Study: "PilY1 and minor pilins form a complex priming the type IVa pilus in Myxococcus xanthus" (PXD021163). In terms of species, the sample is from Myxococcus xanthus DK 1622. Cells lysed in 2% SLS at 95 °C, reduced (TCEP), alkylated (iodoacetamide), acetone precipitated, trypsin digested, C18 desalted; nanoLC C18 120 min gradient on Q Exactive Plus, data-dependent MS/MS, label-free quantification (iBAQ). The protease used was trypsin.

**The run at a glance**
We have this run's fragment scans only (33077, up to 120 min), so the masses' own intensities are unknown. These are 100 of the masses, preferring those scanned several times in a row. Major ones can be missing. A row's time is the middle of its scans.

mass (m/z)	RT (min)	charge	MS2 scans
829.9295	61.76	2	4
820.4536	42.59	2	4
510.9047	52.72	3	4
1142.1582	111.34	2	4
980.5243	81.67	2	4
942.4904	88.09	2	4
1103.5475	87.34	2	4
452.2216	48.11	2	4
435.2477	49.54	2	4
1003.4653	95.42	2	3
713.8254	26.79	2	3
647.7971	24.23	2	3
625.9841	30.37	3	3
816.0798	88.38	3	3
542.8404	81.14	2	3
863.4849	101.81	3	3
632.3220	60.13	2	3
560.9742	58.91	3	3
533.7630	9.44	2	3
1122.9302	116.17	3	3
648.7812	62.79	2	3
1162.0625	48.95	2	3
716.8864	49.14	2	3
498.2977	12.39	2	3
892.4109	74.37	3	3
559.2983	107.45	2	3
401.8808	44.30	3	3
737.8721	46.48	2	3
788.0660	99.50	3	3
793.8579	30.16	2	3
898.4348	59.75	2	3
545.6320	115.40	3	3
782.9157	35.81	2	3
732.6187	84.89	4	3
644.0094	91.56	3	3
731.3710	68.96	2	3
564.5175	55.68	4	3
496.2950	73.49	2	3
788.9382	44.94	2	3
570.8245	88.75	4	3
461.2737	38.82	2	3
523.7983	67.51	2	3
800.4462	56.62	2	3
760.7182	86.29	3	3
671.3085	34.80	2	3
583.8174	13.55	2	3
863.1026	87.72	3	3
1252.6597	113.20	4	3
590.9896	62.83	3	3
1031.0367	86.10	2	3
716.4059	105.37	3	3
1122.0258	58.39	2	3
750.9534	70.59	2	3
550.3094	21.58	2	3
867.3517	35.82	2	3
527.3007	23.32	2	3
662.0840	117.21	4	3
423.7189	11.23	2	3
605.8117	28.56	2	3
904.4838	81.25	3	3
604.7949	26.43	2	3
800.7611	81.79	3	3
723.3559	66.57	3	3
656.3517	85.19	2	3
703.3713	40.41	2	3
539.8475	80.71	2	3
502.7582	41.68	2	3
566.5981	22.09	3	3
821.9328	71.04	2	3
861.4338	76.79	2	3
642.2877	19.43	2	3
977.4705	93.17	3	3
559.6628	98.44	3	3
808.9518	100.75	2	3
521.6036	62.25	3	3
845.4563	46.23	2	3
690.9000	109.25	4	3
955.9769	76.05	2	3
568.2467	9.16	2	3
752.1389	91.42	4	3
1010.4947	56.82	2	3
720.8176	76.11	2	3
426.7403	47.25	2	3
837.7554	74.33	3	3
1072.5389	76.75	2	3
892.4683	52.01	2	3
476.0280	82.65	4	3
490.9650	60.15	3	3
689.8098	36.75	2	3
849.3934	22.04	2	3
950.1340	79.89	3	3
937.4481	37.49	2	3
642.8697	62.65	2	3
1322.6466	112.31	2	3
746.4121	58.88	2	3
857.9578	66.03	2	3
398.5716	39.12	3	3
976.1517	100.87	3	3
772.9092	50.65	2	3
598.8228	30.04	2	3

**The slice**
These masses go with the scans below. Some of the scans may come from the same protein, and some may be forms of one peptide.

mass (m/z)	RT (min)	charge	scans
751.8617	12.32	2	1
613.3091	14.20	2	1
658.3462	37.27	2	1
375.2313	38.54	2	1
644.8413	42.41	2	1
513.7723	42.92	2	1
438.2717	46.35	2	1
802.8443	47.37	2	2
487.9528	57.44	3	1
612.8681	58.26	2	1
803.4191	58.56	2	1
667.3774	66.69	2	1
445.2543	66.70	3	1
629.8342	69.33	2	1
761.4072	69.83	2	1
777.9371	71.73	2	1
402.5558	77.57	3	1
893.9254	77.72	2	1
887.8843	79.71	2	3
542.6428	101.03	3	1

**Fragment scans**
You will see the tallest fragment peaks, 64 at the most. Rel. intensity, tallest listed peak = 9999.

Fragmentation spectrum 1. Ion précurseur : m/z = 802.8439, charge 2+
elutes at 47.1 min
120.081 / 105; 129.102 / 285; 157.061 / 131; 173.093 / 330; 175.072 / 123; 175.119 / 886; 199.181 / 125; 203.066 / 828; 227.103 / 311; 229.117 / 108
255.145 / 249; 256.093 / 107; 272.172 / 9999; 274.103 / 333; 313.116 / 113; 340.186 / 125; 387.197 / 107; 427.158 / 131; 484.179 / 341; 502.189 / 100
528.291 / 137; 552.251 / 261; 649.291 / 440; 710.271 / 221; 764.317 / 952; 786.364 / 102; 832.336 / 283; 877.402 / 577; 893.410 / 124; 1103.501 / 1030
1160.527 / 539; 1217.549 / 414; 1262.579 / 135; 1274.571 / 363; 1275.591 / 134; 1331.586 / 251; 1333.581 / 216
Possible sequences:
* SDAGGGGPELDFDDPR (0.99)
Labelled peaks: 120.081: immonium F, 175.072: a(2), 175.119: y(1), 203.066: b(2), 227.103: PE internal, 229.117: LD internal, 255.145: y(2)-NH3, 256.093: b(3)-H2O, 272.172: y(2), 274.103: b(3), 313.116: b(4)-H2O, 340.186: PEL internal, 387.197: y(3), 427.158: b(6)-H2O, 484.179: b(7)-H2O, 502.189: b(7), 552.251: y(9)++, 649.291: y(5), 710.271: b(9)-H2O, 764.317: y(6), 877.402: y(7), 1103.501: y(9), 1160.527: y(10), 1217.549: y(11), 1274.571: y(12), 1331.586: y(13)

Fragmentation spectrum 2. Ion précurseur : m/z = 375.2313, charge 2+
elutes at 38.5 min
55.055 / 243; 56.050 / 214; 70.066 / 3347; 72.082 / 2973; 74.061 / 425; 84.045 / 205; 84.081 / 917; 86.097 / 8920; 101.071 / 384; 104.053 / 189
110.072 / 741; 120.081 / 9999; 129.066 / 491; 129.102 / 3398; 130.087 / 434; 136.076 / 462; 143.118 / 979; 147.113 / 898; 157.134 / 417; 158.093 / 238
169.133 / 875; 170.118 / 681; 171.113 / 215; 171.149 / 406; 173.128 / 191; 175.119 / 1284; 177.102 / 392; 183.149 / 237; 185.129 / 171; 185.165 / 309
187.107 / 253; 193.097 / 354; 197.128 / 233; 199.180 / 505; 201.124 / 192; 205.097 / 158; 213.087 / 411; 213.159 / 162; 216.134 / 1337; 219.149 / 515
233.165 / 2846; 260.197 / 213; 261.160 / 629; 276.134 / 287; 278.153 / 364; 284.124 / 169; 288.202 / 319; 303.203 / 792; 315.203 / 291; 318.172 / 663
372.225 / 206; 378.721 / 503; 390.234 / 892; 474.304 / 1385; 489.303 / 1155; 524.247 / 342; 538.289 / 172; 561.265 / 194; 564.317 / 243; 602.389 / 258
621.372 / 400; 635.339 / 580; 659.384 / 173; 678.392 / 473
Possible sequences:
* FLVSKGV (0.98)
Labelled peaks: 72.082: immonium V, 84.081: immonium K-NH3, 86.097: immonium L/I, 120.081: immonium F, 185.165: LV-CO internal, 187.107: y(4)-NH3++, 213.159: LV internal, 216.134: SK internal, 233.165: a(2), 261.160: b(2), 303.203: y(3), 315.203: VSK internal, 372.225: y(4)-H2O, 390.234: y(4), 489.303: y(5), 602.389: y(6)

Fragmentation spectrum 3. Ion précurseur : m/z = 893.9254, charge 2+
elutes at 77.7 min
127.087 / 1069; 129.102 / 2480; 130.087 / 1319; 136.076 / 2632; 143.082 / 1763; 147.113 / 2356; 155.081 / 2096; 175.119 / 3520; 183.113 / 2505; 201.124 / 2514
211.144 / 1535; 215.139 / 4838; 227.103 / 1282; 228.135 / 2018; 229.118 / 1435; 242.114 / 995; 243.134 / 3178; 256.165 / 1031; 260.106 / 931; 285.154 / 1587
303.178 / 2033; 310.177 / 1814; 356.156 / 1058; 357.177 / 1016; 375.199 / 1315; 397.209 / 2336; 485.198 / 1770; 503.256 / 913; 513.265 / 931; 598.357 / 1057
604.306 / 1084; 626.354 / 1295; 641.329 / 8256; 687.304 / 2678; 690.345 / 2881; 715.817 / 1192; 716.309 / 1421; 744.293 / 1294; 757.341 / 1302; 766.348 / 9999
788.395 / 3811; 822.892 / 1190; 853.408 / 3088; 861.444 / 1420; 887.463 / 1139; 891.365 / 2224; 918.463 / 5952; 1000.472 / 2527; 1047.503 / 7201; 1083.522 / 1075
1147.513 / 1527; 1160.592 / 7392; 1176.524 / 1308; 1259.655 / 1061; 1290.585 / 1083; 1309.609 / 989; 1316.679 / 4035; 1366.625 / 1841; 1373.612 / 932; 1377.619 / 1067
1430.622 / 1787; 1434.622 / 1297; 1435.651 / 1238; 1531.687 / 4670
Possible sequences:
* AALPGSNEC(cam)VFPFSYK (0.99)
Labelled peaks: 129.102: y(1)-H2O, 130.087: y(1)-NH3, 136.076: immonium Y, 143.082: b(2), 147.113: y(1), 242.114: PGS internal, 256.165: b(3), 310.177: y(2), 356.156: PGSN internal, 397.209: y(3), 485.198: PGSNE internal, 641.329: y(5), 757.341: y(13)-H2O++, 766.348: y(13)++, 788.395: y(6), 822.892: y(14)++, 887.463: y(7), 1047.503: y(8), 1176.524: y(9), 1290.585: y(10), 1373.612: b(13)-NH3, 1377.619: y(11), 1434.622: y(12), 1531.687: y(13)

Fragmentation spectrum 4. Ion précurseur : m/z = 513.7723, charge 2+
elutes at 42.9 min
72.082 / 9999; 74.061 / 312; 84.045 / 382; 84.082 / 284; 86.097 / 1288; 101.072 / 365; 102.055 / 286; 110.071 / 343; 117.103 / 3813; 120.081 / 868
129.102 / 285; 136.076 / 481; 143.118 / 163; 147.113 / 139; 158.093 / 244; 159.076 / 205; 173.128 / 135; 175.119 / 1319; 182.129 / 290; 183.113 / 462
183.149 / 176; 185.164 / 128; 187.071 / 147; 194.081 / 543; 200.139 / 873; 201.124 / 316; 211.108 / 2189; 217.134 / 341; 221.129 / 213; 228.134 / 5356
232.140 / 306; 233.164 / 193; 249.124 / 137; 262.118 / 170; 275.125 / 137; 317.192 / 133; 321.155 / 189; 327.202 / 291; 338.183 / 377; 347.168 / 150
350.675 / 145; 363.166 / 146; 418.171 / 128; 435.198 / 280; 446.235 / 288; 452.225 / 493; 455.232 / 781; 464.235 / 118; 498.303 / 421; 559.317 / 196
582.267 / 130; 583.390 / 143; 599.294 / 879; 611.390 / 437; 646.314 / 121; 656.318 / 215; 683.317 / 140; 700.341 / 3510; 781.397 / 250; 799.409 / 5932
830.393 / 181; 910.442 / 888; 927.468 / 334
Possible sequences:
* VQVTFNYR (0.99)
Labelled peaks: 72.082: immonium V, 74.061: immonium T, 84.045: immonium Q-NH3, 101.072: immonium Q, 120.081: immonium F, 136.076: immonium Y, 158.093: y(1)-NH3, 173.128: VT-CO internal, 175.119: y(1), 183.113: VT-H2O internal, 200.139: a(2), 201.124: VT internal, 211.108: b(2)-NH3, 221.129: TF-CO internal, 228.134: b(2), 249.124: TF internal, 262.118: FN internal, 321.155: y(2)-NH3, 327.202: b(3), 338.183: y(2), 350.675: y(5)++, 363.166: TFN internal, 435.198: y(3)-NH3, 452.225: y(3), 455.232: y(7)-H2O++, 464.235: y(7)++, 582.267: y(4)-NH3, 599.294: y(4), 683.317: y(5)-NH3, 700.341: y(5), 781.397: y(6)-H2O, 799.409: y(6), 910.442: y(7)-NH3, 927.468: y(7)

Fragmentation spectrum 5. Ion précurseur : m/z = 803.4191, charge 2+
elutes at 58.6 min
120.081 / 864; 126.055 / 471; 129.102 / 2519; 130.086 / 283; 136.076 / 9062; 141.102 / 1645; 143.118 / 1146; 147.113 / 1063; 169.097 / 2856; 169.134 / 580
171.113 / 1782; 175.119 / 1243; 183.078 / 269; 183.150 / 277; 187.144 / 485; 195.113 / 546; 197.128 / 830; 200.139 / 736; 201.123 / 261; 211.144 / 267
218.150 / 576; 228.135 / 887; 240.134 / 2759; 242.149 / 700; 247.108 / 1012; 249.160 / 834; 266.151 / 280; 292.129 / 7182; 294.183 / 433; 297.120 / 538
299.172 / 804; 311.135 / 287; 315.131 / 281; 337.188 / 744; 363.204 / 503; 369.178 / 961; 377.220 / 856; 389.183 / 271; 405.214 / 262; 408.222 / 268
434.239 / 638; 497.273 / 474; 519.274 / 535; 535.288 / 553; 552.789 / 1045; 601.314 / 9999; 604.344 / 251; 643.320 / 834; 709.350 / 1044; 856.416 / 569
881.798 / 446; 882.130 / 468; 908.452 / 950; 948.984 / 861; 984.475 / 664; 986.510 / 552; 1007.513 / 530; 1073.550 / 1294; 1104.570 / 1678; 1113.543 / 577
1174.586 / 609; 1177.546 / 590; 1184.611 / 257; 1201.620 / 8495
Possible sequences:
* GAYIPPVGSAAEFQAK (0.99)
Labelled peaks: 120.081: immonium F, 129.102: y(1)-H2O, 130.086: y(1)-NH3, 136.076: immonium Y, 147.113: y(1), 169.134: PV-CO internal, 183.150: IP-CO internal, 195.113: PP internal, 197.128: PV internal, 200.139: y(2)-H2O, 201.123: y(2)-NH3, 211.144: IP internal, 218.150: y(2), 292.129: b(3), 294.183: PPV internal, 377.220: a(4), 405.214: b(4), 552.789: y(11)++, 601.314: y(12)++, 908.452: y(9), 1007.513: y(10), 1104.570: y(11), 1201.620: y(12)

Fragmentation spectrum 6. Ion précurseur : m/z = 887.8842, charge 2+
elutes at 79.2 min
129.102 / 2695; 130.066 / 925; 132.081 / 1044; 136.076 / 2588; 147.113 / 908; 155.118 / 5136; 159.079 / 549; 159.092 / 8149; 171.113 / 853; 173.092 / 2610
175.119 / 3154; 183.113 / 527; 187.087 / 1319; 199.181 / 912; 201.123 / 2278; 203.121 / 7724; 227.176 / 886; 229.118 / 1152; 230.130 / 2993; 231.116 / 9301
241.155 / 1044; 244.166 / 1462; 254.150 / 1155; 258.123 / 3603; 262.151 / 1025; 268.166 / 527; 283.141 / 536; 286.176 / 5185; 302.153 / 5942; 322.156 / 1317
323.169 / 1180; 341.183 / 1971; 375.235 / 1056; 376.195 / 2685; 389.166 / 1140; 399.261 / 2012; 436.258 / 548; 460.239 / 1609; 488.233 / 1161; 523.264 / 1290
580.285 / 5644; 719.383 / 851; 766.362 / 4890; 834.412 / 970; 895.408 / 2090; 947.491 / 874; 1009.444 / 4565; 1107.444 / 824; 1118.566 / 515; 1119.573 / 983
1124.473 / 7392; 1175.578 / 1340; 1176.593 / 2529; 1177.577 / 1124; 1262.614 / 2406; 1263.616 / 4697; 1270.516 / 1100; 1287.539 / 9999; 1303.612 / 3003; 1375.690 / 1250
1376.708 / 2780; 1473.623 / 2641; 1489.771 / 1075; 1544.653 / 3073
Possible sequences:
* VMAWYDNEWGFSNR (0.99)
Labelled peaks: 136.076: immonium Y, 159.092: immonium W, 175.119: y(1), 203.121: a(2), 230.130: AW-CO internal, 231.116: b(2), 258.123: AW internal, 302.153: b(3), 376.195: y(3), 389.166: MAW internal, 460.239: a(4), 488.233: b(4), 523.264: y(4), 580.285: y(5), 766.362: y(6), 895.408: y(7), 1009.444: y(8), 1107.444: y(9)-NH3, 1124.473: y(9), 1270.516: y(10)-NH3, 1287.539: y(10), 1473.623: y(11), 1544.653: y(12)
Likely interfering peptide: TAIILSGGNIDMNVISR (2+), giving 173.092: b(2), 262.151: y(2), 286.176: b(3), 375.235: y(3), 399.261: b(4), 719.383: y(6), 834.412: y(7), 1118.566: y(10), 1175.578: y(11), 1262.614: y(12)

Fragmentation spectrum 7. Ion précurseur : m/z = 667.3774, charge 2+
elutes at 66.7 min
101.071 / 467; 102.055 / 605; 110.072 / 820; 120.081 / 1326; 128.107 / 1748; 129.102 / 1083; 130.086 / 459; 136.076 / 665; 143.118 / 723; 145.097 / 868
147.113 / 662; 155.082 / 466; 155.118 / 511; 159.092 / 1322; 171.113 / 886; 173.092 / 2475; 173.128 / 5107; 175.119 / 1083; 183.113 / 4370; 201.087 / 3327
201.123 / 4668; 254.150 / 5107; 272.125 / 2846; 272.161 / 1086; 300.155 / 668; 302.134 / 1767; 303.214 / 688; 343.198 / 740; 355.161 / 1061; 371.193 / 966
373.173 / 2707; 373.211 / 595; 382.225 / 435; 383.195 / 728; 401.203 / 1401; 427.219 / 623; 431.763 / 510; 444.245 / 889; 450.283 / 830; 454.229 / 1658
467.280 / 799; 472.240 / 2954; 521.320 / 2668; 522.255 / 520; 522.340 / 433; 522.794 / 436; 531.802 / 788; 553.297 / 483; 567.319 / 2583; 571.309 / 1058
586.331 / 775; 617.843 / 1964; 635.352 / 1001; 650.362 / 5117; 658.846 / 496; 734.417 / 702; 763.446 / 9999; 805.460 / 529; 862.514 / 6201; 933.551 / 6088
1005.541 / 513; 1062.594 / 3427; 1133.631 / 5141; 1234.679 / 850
Possible sequences:
* VTAEAVIEAFRK (0.99)
Labelled peaks: 102.055: immonium E, 120.081: immonium F, 129.102: y(1)-H2O, 130.086: y(1)-NH3, 143.118: AV-CO internal, 145.097: TA-CO internal, 147.113: y(1), 155.082: TA-H2O internal, 171.113: AV internal, 173.092: TA internal, 173.128: a(2), 183.113: b(2)-H2O, 201.087: AE internal, 201.123: b(2), 254.150: b(3)-H2O, 272.125: AEA internal, 272.161: b(3), 300.155: EAV internal, 302.134: TAE internal, 303.214: y(2), 371.193: AEAV internal, 373.173: TAEA internal, 373.211: a(4), 382.225: y(6)++, 383.195: b(4)-H2O, 401.203: b(4), 431.763: y(7)++, 444.245: a(5), 450.283: y(3), 454.229: b(5)-H2O, 467.280: y(8)++, 472.240: b(5), 521.320: y(4), 522.794: y(9)-H2O++, 531.802: y(9)++, 553.297: b(6)-H2O, 567.319: y(10)++, 571.309: b(6), 617.843: y(11)++, 650.362: y(5), 763.446: y(6), 862.514: y(7), 933.551: y(8), 1062.594: y(9), 1133.631: y(10), 1234.679: y(11)

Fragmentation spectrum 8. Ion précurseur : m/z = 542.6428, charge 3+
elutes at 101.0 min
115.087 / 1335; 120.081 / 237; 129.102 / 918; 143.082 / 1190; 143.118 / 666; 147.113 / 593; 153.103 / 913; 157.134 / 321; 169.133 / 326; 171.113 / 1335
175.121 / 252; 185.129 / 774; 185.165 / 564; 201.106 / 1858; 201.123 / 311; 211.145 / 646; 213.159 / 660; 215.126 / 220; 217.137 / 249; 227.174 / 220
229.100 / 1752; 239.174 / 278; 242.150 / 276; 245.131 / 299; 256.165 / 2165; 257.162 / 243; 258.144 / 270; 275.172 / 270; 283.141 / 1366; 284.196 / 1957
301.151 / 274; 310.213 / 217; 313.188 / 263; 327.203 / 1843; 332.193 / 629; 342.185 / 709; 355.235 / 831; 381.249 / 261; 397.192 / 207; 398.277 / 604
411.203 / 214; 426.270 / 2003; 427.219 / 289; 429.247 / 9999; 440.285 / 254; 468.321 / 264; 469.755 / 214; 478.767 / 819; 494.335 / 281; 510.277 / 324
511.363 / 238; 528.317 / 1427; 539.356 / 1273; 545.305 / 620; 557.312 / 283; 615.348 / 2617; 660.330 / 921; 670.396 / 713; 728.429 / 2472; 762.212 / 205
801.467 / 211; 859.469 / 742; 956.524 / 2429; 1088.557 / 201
Possible sequences:
* AALAVLMPMLSVPGQK (0.99)
Labelled peaks: 115.087: a(2), 129.102: y(1)-H2O, 143.082: b(2), 143.118: AV-CO internal, 147.113: y(1), 157.134: AL-CO internal, 171.113: AV internal, 185.129: AL internal, 185.165: VL-CO internal, 201.106: MP-CO internal, 201.123: LS internal, 213.159: VL internal, 215.126: y(4)++, 217.137: LM-CO internal, 229.100: MP internal, 245.131: LM internal, 256.165: b(3), 257.162: y(2)-H2O, 258.144: y(2)-NH3, 275.172: y(2), 283.141: PGQ internal, 284.196: LAV internal, 327.203: b(4), 332.193: y(3), 342.185: LMP internal, 355.235: ALAV internal, 398.277: a(5), 426.270: b(5), 429.247: y(4), 469.755: y(9)-H2O++, 478.767: y(9)++, 511.363: a(6), 528.317: y(5), 539.356: b(6), 615.348: y(6), 670.396: b(7), 728.429: y(7), 859.469: y(8), 956.524: y(9)

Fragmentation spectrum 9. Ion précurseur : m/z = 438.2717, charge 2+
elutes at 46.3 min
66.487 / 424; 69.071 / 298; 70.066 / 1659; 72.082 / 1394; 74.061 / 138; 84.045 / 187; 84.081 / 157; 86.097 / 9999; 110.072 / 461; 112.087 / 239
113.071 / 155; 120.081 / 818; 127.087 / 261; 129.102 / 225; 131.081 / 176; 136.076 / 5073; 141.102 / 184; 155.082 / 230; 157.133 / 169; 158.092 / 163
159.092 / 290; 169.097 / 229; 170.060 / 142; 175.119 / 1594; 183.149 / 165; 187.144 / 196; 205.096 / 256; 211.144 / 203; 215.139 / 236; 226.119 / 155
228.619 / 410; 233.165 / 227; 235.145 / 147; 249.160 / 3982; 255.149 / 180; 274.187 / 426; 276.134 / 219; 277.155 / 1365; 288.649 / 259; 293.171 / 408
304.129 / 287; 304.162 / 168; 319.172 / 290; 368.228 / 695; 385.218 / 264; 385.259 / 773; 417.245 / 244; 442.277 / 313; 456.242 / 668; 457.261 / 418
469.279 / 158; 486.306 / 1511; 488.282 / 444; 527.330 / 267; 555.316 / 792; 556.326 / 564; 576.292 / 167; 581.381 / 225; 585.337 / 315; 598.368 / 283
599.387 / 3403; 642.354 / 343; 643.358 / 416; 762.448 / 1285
Possible sequences:
* IYITPIR (0.99)
Labelled peaks: 70.066: immonium P, 74.061: immonium T, 86.097: immonium L/I, 112.087: immonium R-NH3, 136.076: immonium Y, 158.092: y(1)-NH3, 175.119: y(1), 183.149: PI-CO internal, 187.144: IT-CO internal, 211.144: PI internal, 215.139: IT internal, 235.145: y(4)-NH3++, 249.160: a(2), 277.155: b(2), 368.228: y(3)-NH3, 385.259: y(3), 469.279: y(4)-NH3, 486.306: y(4), 581.381: y(5)-H2O, 599.387: y(5), 762.448: y(6)
Likely interfering peptide: RIDAVLGPAIER (3+), giving 304.162: y(2), 385.218: b(3), 417.245: y(3), 488.282: y(4), 585.337: y(5), 642.354: y(6)

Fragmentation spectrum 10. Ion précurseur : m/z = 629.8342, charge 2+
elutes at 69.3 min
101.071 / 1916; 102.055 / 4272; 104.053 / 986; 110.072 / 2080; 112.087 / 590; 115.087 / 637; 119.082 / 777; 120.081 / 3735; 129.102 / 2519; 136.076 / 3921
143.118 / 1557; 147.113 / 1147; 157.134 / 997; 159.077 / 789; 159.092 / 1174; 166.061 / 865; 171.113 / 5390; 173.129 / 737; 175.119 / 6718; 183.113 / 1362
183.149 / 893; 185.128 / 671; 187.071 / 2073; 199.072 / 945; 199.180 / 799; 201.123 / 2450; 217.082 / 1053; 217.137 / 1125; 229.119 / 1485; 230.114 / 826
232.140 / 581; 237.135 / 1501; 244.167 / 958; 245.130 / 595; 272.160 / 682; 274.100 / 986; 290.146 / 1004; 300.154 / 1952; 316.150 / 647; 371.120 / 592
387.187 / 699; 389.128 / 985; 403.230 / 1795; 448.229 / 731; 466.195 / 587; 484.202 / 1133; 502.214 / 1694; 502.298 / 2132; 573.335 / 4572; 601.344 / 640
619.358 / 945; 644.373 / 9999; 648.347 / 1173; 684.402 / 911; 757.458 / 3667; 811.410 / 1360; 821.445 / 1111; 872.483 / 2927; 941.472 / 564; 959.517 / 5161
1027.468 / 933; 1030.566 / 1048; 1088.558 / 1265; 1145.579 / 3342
Possible sequences:
* LGESDIAAVLDR (0.99)
Labelled peaks: 102.055: immonium E, 112.087: immonium R-NH3, 143.118: a(2), 157.134: IA-CO internal, 159.077: GE-CO internal, 171.113: b(2), 175.119: y(1), 185.128: IA internal, 187.071: GE internal, 199.072: ES-H2O internal, 201.123: DI-CO internal, 217.082: ES internal, 229.119: DI internal, 272.160: a(3), 290.146: y(2), 300.154: b(3), 316.150: SDI internal, 387.187: b(4), 389.128: GESD internal, 403.230: y(3), 484.202: b(5)-H2O, 502.214: b(5), 502.298: y(4), 573.335: y(5), 644.373: y(6), 757.458: y(7), 872.483: y(8), 959.517: y(9), 1088.558: y(10), 1145.579: y(11)

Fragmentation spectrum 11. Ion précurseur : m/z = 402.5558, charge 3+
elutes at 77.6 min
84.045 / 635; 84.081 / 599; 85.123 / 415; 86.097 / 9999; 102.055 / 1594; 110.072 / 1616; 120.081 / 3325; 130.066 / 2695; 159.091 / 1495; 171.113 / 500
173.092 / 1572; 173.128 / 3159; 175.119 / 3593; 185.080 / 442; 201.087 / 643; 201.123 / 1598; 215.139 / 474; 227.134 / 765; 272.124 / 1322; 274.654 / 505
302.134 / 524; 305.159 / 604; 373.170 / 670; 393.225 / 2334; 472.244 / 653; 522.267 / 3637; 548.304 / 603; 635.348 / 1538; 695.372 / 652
Relative to scan 7, the neutral mass is about 128.09 Da lighter. The peaks in common include scan 7's b(2) and b(5). Moved by the same mass: that scan's y(2) to 175.119 (y(1) here), y(4) to 393.225 (y(3) here), y(5) to 522.267 (y(4) here), y(6) to 635.348 (y(5) here).
Possible sequences:
* VTAEAVIEAFR (0.99)
Labelled peaks: 84.045: immonium E-H2O, 86.097: immonium L/I, 102.055: immonium E, 120.081: immonium F, 171.113: AV internal, 173.092: TA internal, 173.128: a(2), 175.119: y(1), 201.087: AE internal, 201.123: b(2), 272.124: AEA internal, 302.134: TAE internal, 305.159: y(2)-NH3, 373.170: TAEA internal, 393.225: y(3), 472.244: b(5), 522.267: y(4), 635.348: y(5)

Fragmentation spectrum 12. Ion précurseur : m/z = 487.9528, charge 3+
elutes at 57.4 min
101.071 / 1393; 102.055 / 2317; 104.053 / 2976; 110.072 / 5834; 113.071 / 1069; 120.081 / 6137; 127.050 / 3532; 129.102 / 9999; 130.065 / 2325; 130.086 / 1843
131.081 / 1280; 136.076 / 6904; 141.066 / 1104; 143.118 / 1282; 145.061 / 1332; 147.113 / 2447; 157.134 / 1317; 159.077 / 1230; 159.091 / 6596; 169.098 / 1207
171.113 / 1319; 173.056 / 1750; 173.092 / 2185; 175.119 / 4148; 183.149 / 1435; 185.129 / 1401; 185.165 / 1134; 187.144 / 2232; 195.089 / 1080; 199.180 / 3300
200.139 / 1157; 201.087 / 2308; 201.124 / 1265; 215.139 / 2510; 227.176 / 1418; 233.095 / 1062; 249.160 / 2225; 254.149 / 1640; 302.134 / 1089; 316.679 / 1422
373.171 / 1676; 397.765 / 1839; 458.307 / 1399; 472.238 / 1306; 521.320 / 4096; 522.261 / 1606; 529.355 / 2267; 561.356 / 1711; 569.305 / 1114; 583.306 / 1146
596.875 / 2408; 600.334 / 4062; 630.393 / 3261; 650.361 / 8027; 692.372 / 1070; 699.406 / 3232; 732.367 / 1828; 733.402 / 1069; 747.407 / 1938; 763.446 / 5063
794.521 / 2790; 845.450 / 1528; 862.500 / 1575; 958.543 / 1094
Against scan 7, this peptide measures about 128.10 Da heavier. Recurring here: that scan's y(1), y(4), y(5) and y(6). Shifted by that mass: scan 7's b(5) to 600.334 (b(6) here), b(6) to 699.406 (b(7) here).
Possible sequences:
* KVTAEAVIEAFRK (0.90)
Labelled peaks: 102.055: immonium E, 120.081: immonium F, 129.102: y(1)-H2O, 130.086: y(1)-NH3, 147.113: y(1), 302.134: TAE internal, 316.679: y(5)-H2O++, 373.171: TAEA internal, 521.320: y(4), 583.306: b(6)-NH3, 600.334: b(6), 650.361: y(5), 699.406: b(7), 763.446: y(6)

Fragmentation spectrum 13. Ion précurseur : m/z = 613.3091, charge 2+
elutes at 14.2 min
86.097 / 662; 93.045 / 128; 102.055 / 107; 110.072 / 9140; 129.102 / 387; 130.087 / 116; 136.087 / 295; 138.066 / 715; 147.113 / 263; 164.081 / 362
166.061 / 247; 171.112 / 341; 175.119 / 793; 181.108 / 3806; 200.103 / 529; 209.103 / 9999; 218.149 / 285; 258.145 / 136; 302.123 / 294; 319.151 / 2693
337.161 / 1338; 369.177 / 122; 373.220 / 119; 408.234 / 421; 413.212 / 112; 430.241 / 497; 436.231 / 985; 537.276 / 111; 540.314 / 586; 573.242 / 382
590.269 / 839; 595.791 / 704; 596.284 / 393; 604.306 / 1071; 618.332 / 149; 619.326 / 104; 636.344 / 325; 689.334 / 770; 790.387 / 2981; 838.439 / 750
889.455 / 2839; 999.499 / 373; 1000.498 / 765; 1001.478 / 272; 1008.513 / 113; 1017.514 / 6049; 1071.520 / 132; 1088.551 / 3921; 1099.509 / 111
Possible sequences:
* HAQVTVC(cam)GPTR (0.99)
Labelled peaks: 110.072: immonium H, 175.119: y(1), 181.108: a(2), 200.103: AQ internal, 209.103: b(2), 319.151: b(3)-H2O, 337.161: b(3), 373.220: y(3), 408.234: a(4), 413.212: y(4)-NH3, 430.241: y(4), 436.231: b(4), 537.276: b(5), 573.242: y(5)-NH3, 590.269: y(5), 604.306: p-H2O++, 618.332: b(6)-H2O, 636.344: b(6), 689.334: y(6), 790.387: y(7), 889.455: y(8), 999.499: y(9)-H2O, 1017.514: y(9), 1071.520: y(10)-NH3, 1088.551: y(10)

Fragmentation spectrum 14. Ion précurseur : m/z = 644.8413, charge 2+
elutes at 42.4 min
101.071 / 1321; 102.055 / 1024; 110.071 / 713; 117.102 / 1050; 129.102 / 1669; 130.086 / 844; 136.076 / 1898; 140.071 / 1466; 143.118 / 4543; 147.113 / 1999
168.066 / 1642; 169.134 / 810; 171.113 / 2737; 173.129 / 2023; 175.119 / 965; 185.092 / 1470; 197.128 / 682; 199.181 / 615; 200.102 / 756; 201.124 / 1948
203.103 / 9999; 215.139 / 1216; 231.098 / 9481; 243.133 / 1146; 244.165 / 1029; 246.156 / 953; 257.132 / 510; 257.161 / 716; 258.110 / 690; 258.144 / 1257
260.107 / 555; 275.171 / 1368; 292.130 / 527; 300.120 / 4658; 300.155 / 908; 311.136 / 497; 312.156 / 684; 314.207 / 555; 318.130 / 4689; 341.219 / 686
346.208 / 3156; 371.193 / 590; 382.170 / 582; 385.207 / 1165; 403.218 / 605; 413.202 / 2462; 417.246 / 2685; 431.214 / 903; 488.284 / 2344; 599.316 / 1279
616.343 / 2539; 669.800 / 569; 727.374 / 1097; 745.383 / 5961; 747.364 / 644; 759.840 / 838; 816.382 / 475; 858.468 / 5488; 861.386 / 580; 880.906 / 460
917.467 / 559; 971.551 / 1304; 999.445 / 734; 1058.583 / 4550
Possible sequences:
* TESLLEQAAAQK (0.99)
Labelled peaks: 101.071: immonium Q, 102.055: immonium E, 129.102: y(1)-H2O, 130.086: y(1)-NH3, 147.113: y(1), 173.129: SL-CO internal, 200.102: QA internal, 201.124: SL internal, 203.103: a(2), 215.139: LE-CO internal, 231.098: b(2), 243.133: LE internal, 257.161: y(2)-H2O, 258.110: EQ internal, 258.144: y(2)-NH3, 275.171: y(2), 300.120: b(3)-H2O, 314.207: SLL internal, 318.130: b(3), 346.208: y(3), 371.193: LEQ internal, 403.218: a(4), 413.202: b(4)-H2O, 417.246: y(4), 431.214: b(4), 488.284: y(5), 599.316: y(6)-NH3, 616.343: y(6), 727.374: y(7)-H2O, 745.383: y(7), 858.468: y(8), 971.551: y(9), 1058.583: y(10)

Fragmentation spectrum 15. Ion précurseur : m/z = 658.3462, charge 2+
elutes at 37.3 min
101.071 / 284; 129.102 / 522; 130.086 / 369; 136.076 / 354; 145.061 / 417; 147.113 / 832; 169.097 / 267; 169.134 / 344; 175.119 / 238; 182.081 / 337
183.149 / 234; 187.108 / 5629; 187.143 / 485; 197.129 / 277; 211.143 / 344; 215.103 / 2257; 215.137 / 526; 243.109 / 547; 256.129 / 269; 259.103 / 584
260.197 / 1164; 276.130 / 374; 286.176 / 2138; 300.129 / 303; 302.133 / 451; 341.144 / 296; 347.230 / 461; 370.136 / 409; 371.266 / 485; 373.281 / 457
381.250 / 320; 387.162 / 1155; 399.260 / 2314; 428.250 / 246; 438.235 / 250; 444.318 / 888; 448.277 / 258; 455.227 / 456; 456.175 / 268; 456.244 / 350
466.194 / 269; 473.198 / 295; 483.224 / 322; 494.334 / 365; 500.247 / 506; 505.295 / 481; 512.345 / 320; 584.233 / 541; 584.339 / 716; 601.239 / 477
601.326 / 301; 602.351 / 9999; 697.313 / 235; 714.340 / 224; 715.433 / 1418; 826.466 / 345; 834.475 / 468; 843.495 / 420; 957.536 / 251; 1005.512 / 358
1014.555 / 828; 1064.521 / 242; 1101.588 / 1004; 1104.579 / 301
Possible sequences:
* DVSGNQIPGTSLK (0.99)
Labelled peaks: 101.071: immonium Q, 129.102: y(1)-H2O, 130.086: y(1)-NH3, 145.061: SG internal, 147.113: y(1), 183.149: IP-CO internal, 187.108: a(2), 211.143: IP internal, 215.103: b(2), 243.109: NQ internal, 256.129: PGT internal, 259.103: SGN internal, 260.197: y(2), 300.129: GNQ internal, 302.133: b(3), 341.144: b(4)-H2O, 347.230: y(3), 387.162: SGNQ internal, 448.277: y(4), 456.175: b(5)-NH3, 456.244: PGTSL internal, 473.198: b(5), 505.295: y(5), 584.233: b(6)-NH3, 584.339: y(6)-H2O, 602.351: y(6), 697.313: b(7)-NH3, 714.340: b(7), 715.433: y(7), 826.466: y(8)-NH3, 843.495: y(8), 957.536: y(9), 1014.555: y(10), 1101.588: y(11)

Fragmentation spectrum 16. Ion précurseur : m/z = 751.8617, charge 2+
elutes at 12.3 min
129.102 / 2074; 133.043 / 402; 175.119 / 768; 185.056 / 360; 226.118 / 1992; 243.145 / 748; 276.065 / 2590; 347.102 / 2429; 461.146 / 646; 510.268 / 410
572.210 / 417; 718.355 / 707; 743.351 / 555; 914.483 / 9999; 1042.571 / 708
Possible sequences:
* C(cam)DANKPVAHTSFR (0.99)
Labelled peaks: 133.043: a(1), 175.119: y(1), 243.145: NK internal, 276.065: b(2), 347.102: b(3), 461.146: b(4), 510.268: y(4), 572.210: b(5)-NH3, 718.355: y(6), 743.351: p-NH3++, 914.483: y(8), 1042.571: y(9)

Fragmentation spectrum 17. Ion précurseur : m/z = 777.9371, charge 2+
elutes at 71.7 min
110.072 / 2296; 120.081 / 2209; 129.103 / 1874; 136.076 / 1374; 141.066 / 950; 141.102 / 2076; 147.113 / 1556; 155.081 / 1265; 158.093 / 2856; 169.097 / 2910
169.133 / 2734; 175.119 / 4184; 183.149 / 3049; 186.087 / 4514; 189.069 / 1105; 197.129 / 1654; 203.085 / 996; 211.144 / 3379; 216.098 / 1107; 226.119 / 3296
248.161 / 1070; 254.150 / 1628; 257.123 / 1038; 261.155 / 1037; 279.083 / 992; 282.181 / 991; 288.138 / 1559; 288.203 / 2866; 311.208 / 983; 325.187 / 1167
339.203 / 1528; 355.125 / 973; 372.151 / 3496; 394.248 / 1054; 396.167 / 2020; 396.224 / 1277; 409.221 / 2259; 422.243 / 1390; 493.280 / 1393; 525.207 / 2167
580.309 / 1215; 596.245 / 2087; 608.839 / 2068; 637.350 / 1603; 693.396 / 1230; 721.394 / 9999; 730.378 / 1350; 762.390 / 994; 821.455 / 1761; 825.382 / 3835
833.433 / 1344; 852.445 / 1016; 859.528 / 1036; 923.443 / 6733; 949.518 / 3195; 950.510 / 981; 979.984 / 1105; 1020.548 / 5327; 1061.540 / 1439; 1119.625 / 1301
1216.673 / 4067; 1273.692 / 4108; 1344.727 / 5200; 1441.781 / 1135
Possible sequences:
* IPAGPVAQQLYELR (0.99)
Labelled peaks: 136.076: immonium Y, 141.102: PA-CO internal, 155.081: GP internal, 158.093: y(1)-NH3, 169.097: PA internal, 169.133: PV-CO internal, 175.119: y(1), 183.149: a(2), 197.129: PV internal, 211.144: b(2), 226.119: PAG internal, 254.150: GPV internal, 257.123: QQ internal, 282.181: b(3), 288.203: y(2), 311.208: a(4), 325.187: AGPV internal, 339.203: b(4), 396.224: PVAQ internal, 422.243: PAGPV internal, 493.280: PAGPVA internal, 580.309: y(4), 608.839: y(10)++, 637.350: y(11)++, 693.396: y(5), 721.394: y(13)++, 821.455: y(6), 949.518: y(7), 1020.548: y(8), 1119.625: y(9), 1216.673: y(10), 1273.692: y(11), 1344.727: y(12), 1441.781: y(13)

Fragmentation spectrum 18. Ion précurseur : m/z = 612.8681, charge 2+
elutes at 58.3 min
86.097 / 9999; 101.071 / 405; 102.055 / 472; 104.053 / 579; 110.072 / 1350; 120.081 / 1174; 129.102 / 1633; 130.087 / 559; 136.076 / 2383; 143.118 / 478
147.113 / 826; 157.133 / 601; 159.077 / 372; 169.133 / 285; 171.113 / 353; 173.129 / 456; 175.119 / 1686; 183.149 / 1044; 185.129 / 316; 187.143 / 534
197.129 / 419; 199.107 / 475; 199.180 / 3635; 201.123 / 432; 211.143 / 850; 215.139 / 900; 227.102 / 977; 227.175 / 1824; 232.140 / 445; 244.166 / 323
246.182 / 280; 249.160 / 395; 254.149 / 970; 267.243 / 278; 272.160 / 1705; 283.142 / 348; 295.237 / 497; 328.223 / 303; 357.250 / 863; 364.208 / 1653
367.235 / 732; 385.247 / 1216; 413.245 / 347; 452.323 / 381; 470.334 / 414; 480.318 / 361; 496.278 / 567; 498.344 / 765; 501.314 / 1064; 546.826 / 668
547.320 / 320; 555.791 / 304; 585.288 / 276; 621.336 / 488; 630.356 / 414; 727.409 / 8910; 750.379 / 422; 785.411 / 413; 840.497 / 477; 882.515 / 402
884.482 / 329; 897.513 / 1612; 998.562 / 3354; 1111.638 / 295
Possible sequences:
* ILTGLPEGAVVR (0.99)
Labelled peaks: 86.097: immonium L/I, 102.055: immonium E, 143.118: GL-CO internal, 159.077: TG internal, 171.113: GL internal, 175.119: y(1), 183.149: LP-CO internal, 187.143: LT-CO internal, 197.129: LT-H2O internal, 199.107: PE-CO internal, 199.180: a(2), 211.143: LP internal, 215.139: LT internal, 227.102: PE internal, 227.175: b(2), 254.149: LTG-H2O internal, 272.160: LTG internal, 328.223: b(3), 357.250: a(4), 364.208: y(7)++, 367.235: b(4)-H2O, 385.247: b(4), 480.318: b(5)-H2O, 501.314: y(5), 547.320: y(11)-H2O++, 630.356: y(6), 727.409: y(7), 840.497: y(8), 897.513: y(9), 998.562: y(10), 1111.638: y(11)

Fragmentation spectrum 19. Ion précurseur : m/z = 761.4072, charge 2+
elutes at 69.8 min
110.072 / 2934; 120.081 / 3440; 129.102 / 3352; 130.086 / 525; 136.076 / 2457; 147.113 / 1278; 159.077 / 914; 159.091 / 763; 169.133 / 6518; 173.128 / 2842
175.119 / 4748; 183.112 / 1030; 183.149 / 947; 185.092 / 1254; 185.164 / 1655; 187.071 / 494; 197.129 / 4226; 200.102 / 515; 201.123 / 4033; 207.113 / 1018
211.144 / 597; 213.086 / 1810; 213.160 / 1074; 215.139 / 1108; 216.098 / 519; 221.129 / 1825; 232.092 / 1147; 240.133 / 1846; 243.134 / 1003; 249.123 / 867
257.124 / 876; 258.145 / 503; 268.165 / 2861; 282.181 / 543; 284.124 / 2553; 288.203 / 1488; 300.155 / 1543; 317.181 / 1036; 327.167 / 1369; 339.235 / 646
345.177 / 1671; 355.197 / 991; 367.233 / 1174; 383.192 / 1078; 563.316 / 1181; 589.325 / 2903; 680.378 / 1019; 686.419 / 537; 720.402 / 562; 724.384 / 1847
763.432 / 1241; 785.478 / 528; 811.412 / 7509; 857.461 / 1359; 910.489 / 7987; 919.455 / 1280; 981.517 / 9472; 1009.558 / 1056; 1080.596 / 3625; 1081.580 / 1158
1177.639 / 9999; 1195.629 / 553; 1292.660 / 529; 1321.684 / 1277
Possible sequences:
* LSGSPVAVSC(cam)LYLR (0.99)
Labelled peaks: 136.076: immonium Y, 169.133: PV-CO internal, 173.128: a(2), 175.119: y(1), 183.112: b(2)-H2O, 185.092: SP internal, 197.129: PV internal, 201.123: b(2), 232.092: SGS internal, 240.133: b(3)-H2O, 258.145: b(3), 268.165: PVA internal, 288.203: y(2), 317.181: a(4), 327.167: b(4)-H2O, 345.177: b(4), 355.197: SPVA internal, 367.233: PVAV internal, 589.325: y(10)++, 724.384: y(5), 811.412: y(6), 910.489: y(7), 981.517: y(8), 1080.596: y(9), 1177.639: y(10), 1321.684: y(12)

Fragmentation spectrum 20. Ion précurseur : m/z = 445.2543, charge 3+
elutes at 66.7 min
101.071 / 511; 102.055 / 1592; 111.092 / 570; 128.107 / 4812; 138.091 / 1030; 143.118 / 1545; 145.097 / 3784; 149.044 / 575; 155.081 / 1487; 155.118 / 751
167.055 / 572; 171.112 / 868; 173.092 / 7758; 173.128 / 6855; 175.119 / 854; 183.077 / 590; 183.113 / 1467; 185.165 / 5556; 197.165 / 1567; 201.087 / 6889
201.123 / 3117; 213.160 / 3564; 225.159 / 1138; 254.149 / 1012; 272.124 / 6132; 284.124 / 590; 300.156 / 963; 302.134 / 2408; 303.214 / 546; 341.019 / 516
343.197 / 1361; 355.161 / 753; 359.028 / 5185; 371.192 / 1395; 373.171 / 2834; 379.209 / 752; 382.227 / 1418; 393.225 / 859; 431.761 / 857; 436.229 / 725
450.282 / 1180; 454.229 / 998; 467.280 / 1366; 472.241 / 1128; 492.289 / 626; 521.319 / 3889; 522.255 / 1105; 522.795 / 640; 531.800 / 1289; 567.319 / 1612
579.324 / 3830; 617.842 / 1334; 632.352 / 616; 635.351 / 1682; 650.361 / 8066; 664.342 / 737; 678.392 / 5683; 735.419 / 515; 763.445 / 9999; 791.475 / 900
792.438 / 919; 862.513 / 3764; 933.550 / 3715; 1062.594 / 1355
The same neutral mass as scan 7, at another charge and at about the same time. The peaks in common include that scan's y(7), y(7)++, y(8), y(8)++, y(9), y(9)++, y(10)++ and y(11)++.
Possible sequences:
* VTAEAVIEAFRK (0.99)
Labelled peaks: 102.055: immonium E, 173.128: a(2), 183.113: b(2)-H2O, 201.123: b(2), 254.149: b(3)-H2O, 272.124: AEA internal, 284.124: TAE-H2O internal, 300.156: EAV internal, 302.134: TAE internal, 303.214: y(2), 371.192: AEAV internal, 373.171: TAEA internal, 382.227: y(6)++, 431.761: y(7)++, 450.282: y(3), 454.229: b(5)-H2O, 467.280: y(8)++, 472.241: b(5), 521.319: y(4), 522.795: y(9)-H2O++, 531.800: y(9)++, 567.319: y(10)++, 617.842: y(11)++, 632.352: y(5)-H2O, 650.361: y(5), 763.445: y(6), 862.513: y(7), 933.550: y(8), 1062.594: y(9)
Likely interfering peptide: VLVSIFGR (2+), giving 175.119: y(1), 213.160: b(2), 379.209: y(3), 492.289: y(4), 579.324: y(5), 678.392: y(6), 791.475: y(7)

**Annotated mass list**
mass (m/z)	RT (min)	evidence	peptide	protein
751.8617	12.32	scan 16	C(cam)DANKPVAHTSFR	Uncharacterized protein (Q1D0Q6)
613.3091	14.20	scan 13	HAQVTVC(cam)GPTR	TadE-like domain-containing protein (Q1DD67)
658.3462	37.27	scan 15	DVSGNQIPGTSLK	TadE-like domain-containing protein (Q1DD67)
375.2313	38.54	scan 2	FLVSKGV	gapA
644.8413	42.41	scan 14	TESLLEQAAAQK	TadE-like domain-containing protein (Q1DD67)
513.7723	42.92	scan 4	VQVTFNYR	TadE-like domain-containing protein (Q1DD67)
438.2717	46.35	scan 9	IYITPIR	TadE-like domain-containing protein (Q1DD67)
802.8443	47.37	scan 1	SDAGGGGPELDFDDPR	TadE-like domain-containing protein (Q1DD67)
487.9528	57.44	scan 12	KVTAEAVIEAFRK	gapA
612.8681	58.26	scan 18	ILTGLPEGAVVR	Molybdopterin-binding domain protein (Q1D6T9)
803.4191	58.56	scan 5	GAYIPPVGSAAEFQAK	TadE-like domain-containing protein (Q1DD67)
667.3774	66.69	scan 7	VTAEAVIEAFRK	gapA
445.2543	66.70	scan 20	VTAEAVIEAFRK	gapA
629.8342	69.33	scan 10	LGESDIAAVLDR	Molybdopterin-binding domain protein (Q1D6T9)
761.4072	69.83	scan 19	LSGSPVAVSC(cam)LYLR	Molybdopterin-binding domain protein (Q1D6T9)
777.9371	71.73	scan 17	IPAGPVAQQLYELR	Uncharacterized protein (Q1D0Q6)
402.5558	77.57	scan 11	VTAEAVIEAFR	gapA
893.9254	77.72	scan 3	AALPGSNEC(cam)VFPFSYK	TadE-like domain-containing protein (Q1DD67)
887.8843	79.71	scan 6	VMAWYDNEWGFSNR	gapA
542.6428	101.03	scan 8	AALAVLMPMLSVPGQK	TadE-like domain-containing protein (Q1DD67)

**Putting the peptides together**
- Scans 1, 3, 4, 5, 8, 9, 13, 14 and 15: 9 peptides of TadE-like domain-containing protein (MXAN_1146, Q1DD67). These scans cover residues 68-99, 102-141, 158-165, 207-225 and 241-256 of its 260 residues.
- Scans 2, 6, 7, 11, 12 and 20: 5 peptides of Glyceraldehyde-3-phosphate dehydrogenase (gapA, Q1D8J1). These scans cover residues 252-264, 310-323 and 330-336 of its 336 residues.
- Scans 10, 18 and 19: 3 peptides of Molybdopterin-binding domain protein (MXAN_3437, Q1D6T9). These scans cover residues 165-190 and 233-244 of its 246 residues.
- Scans 16 and 17: 2 peptides of Uncharacterized protein (MXAN_5628, Q1D0Q6). These scans cover residues 132-144 and 163-176 of its 246 residues.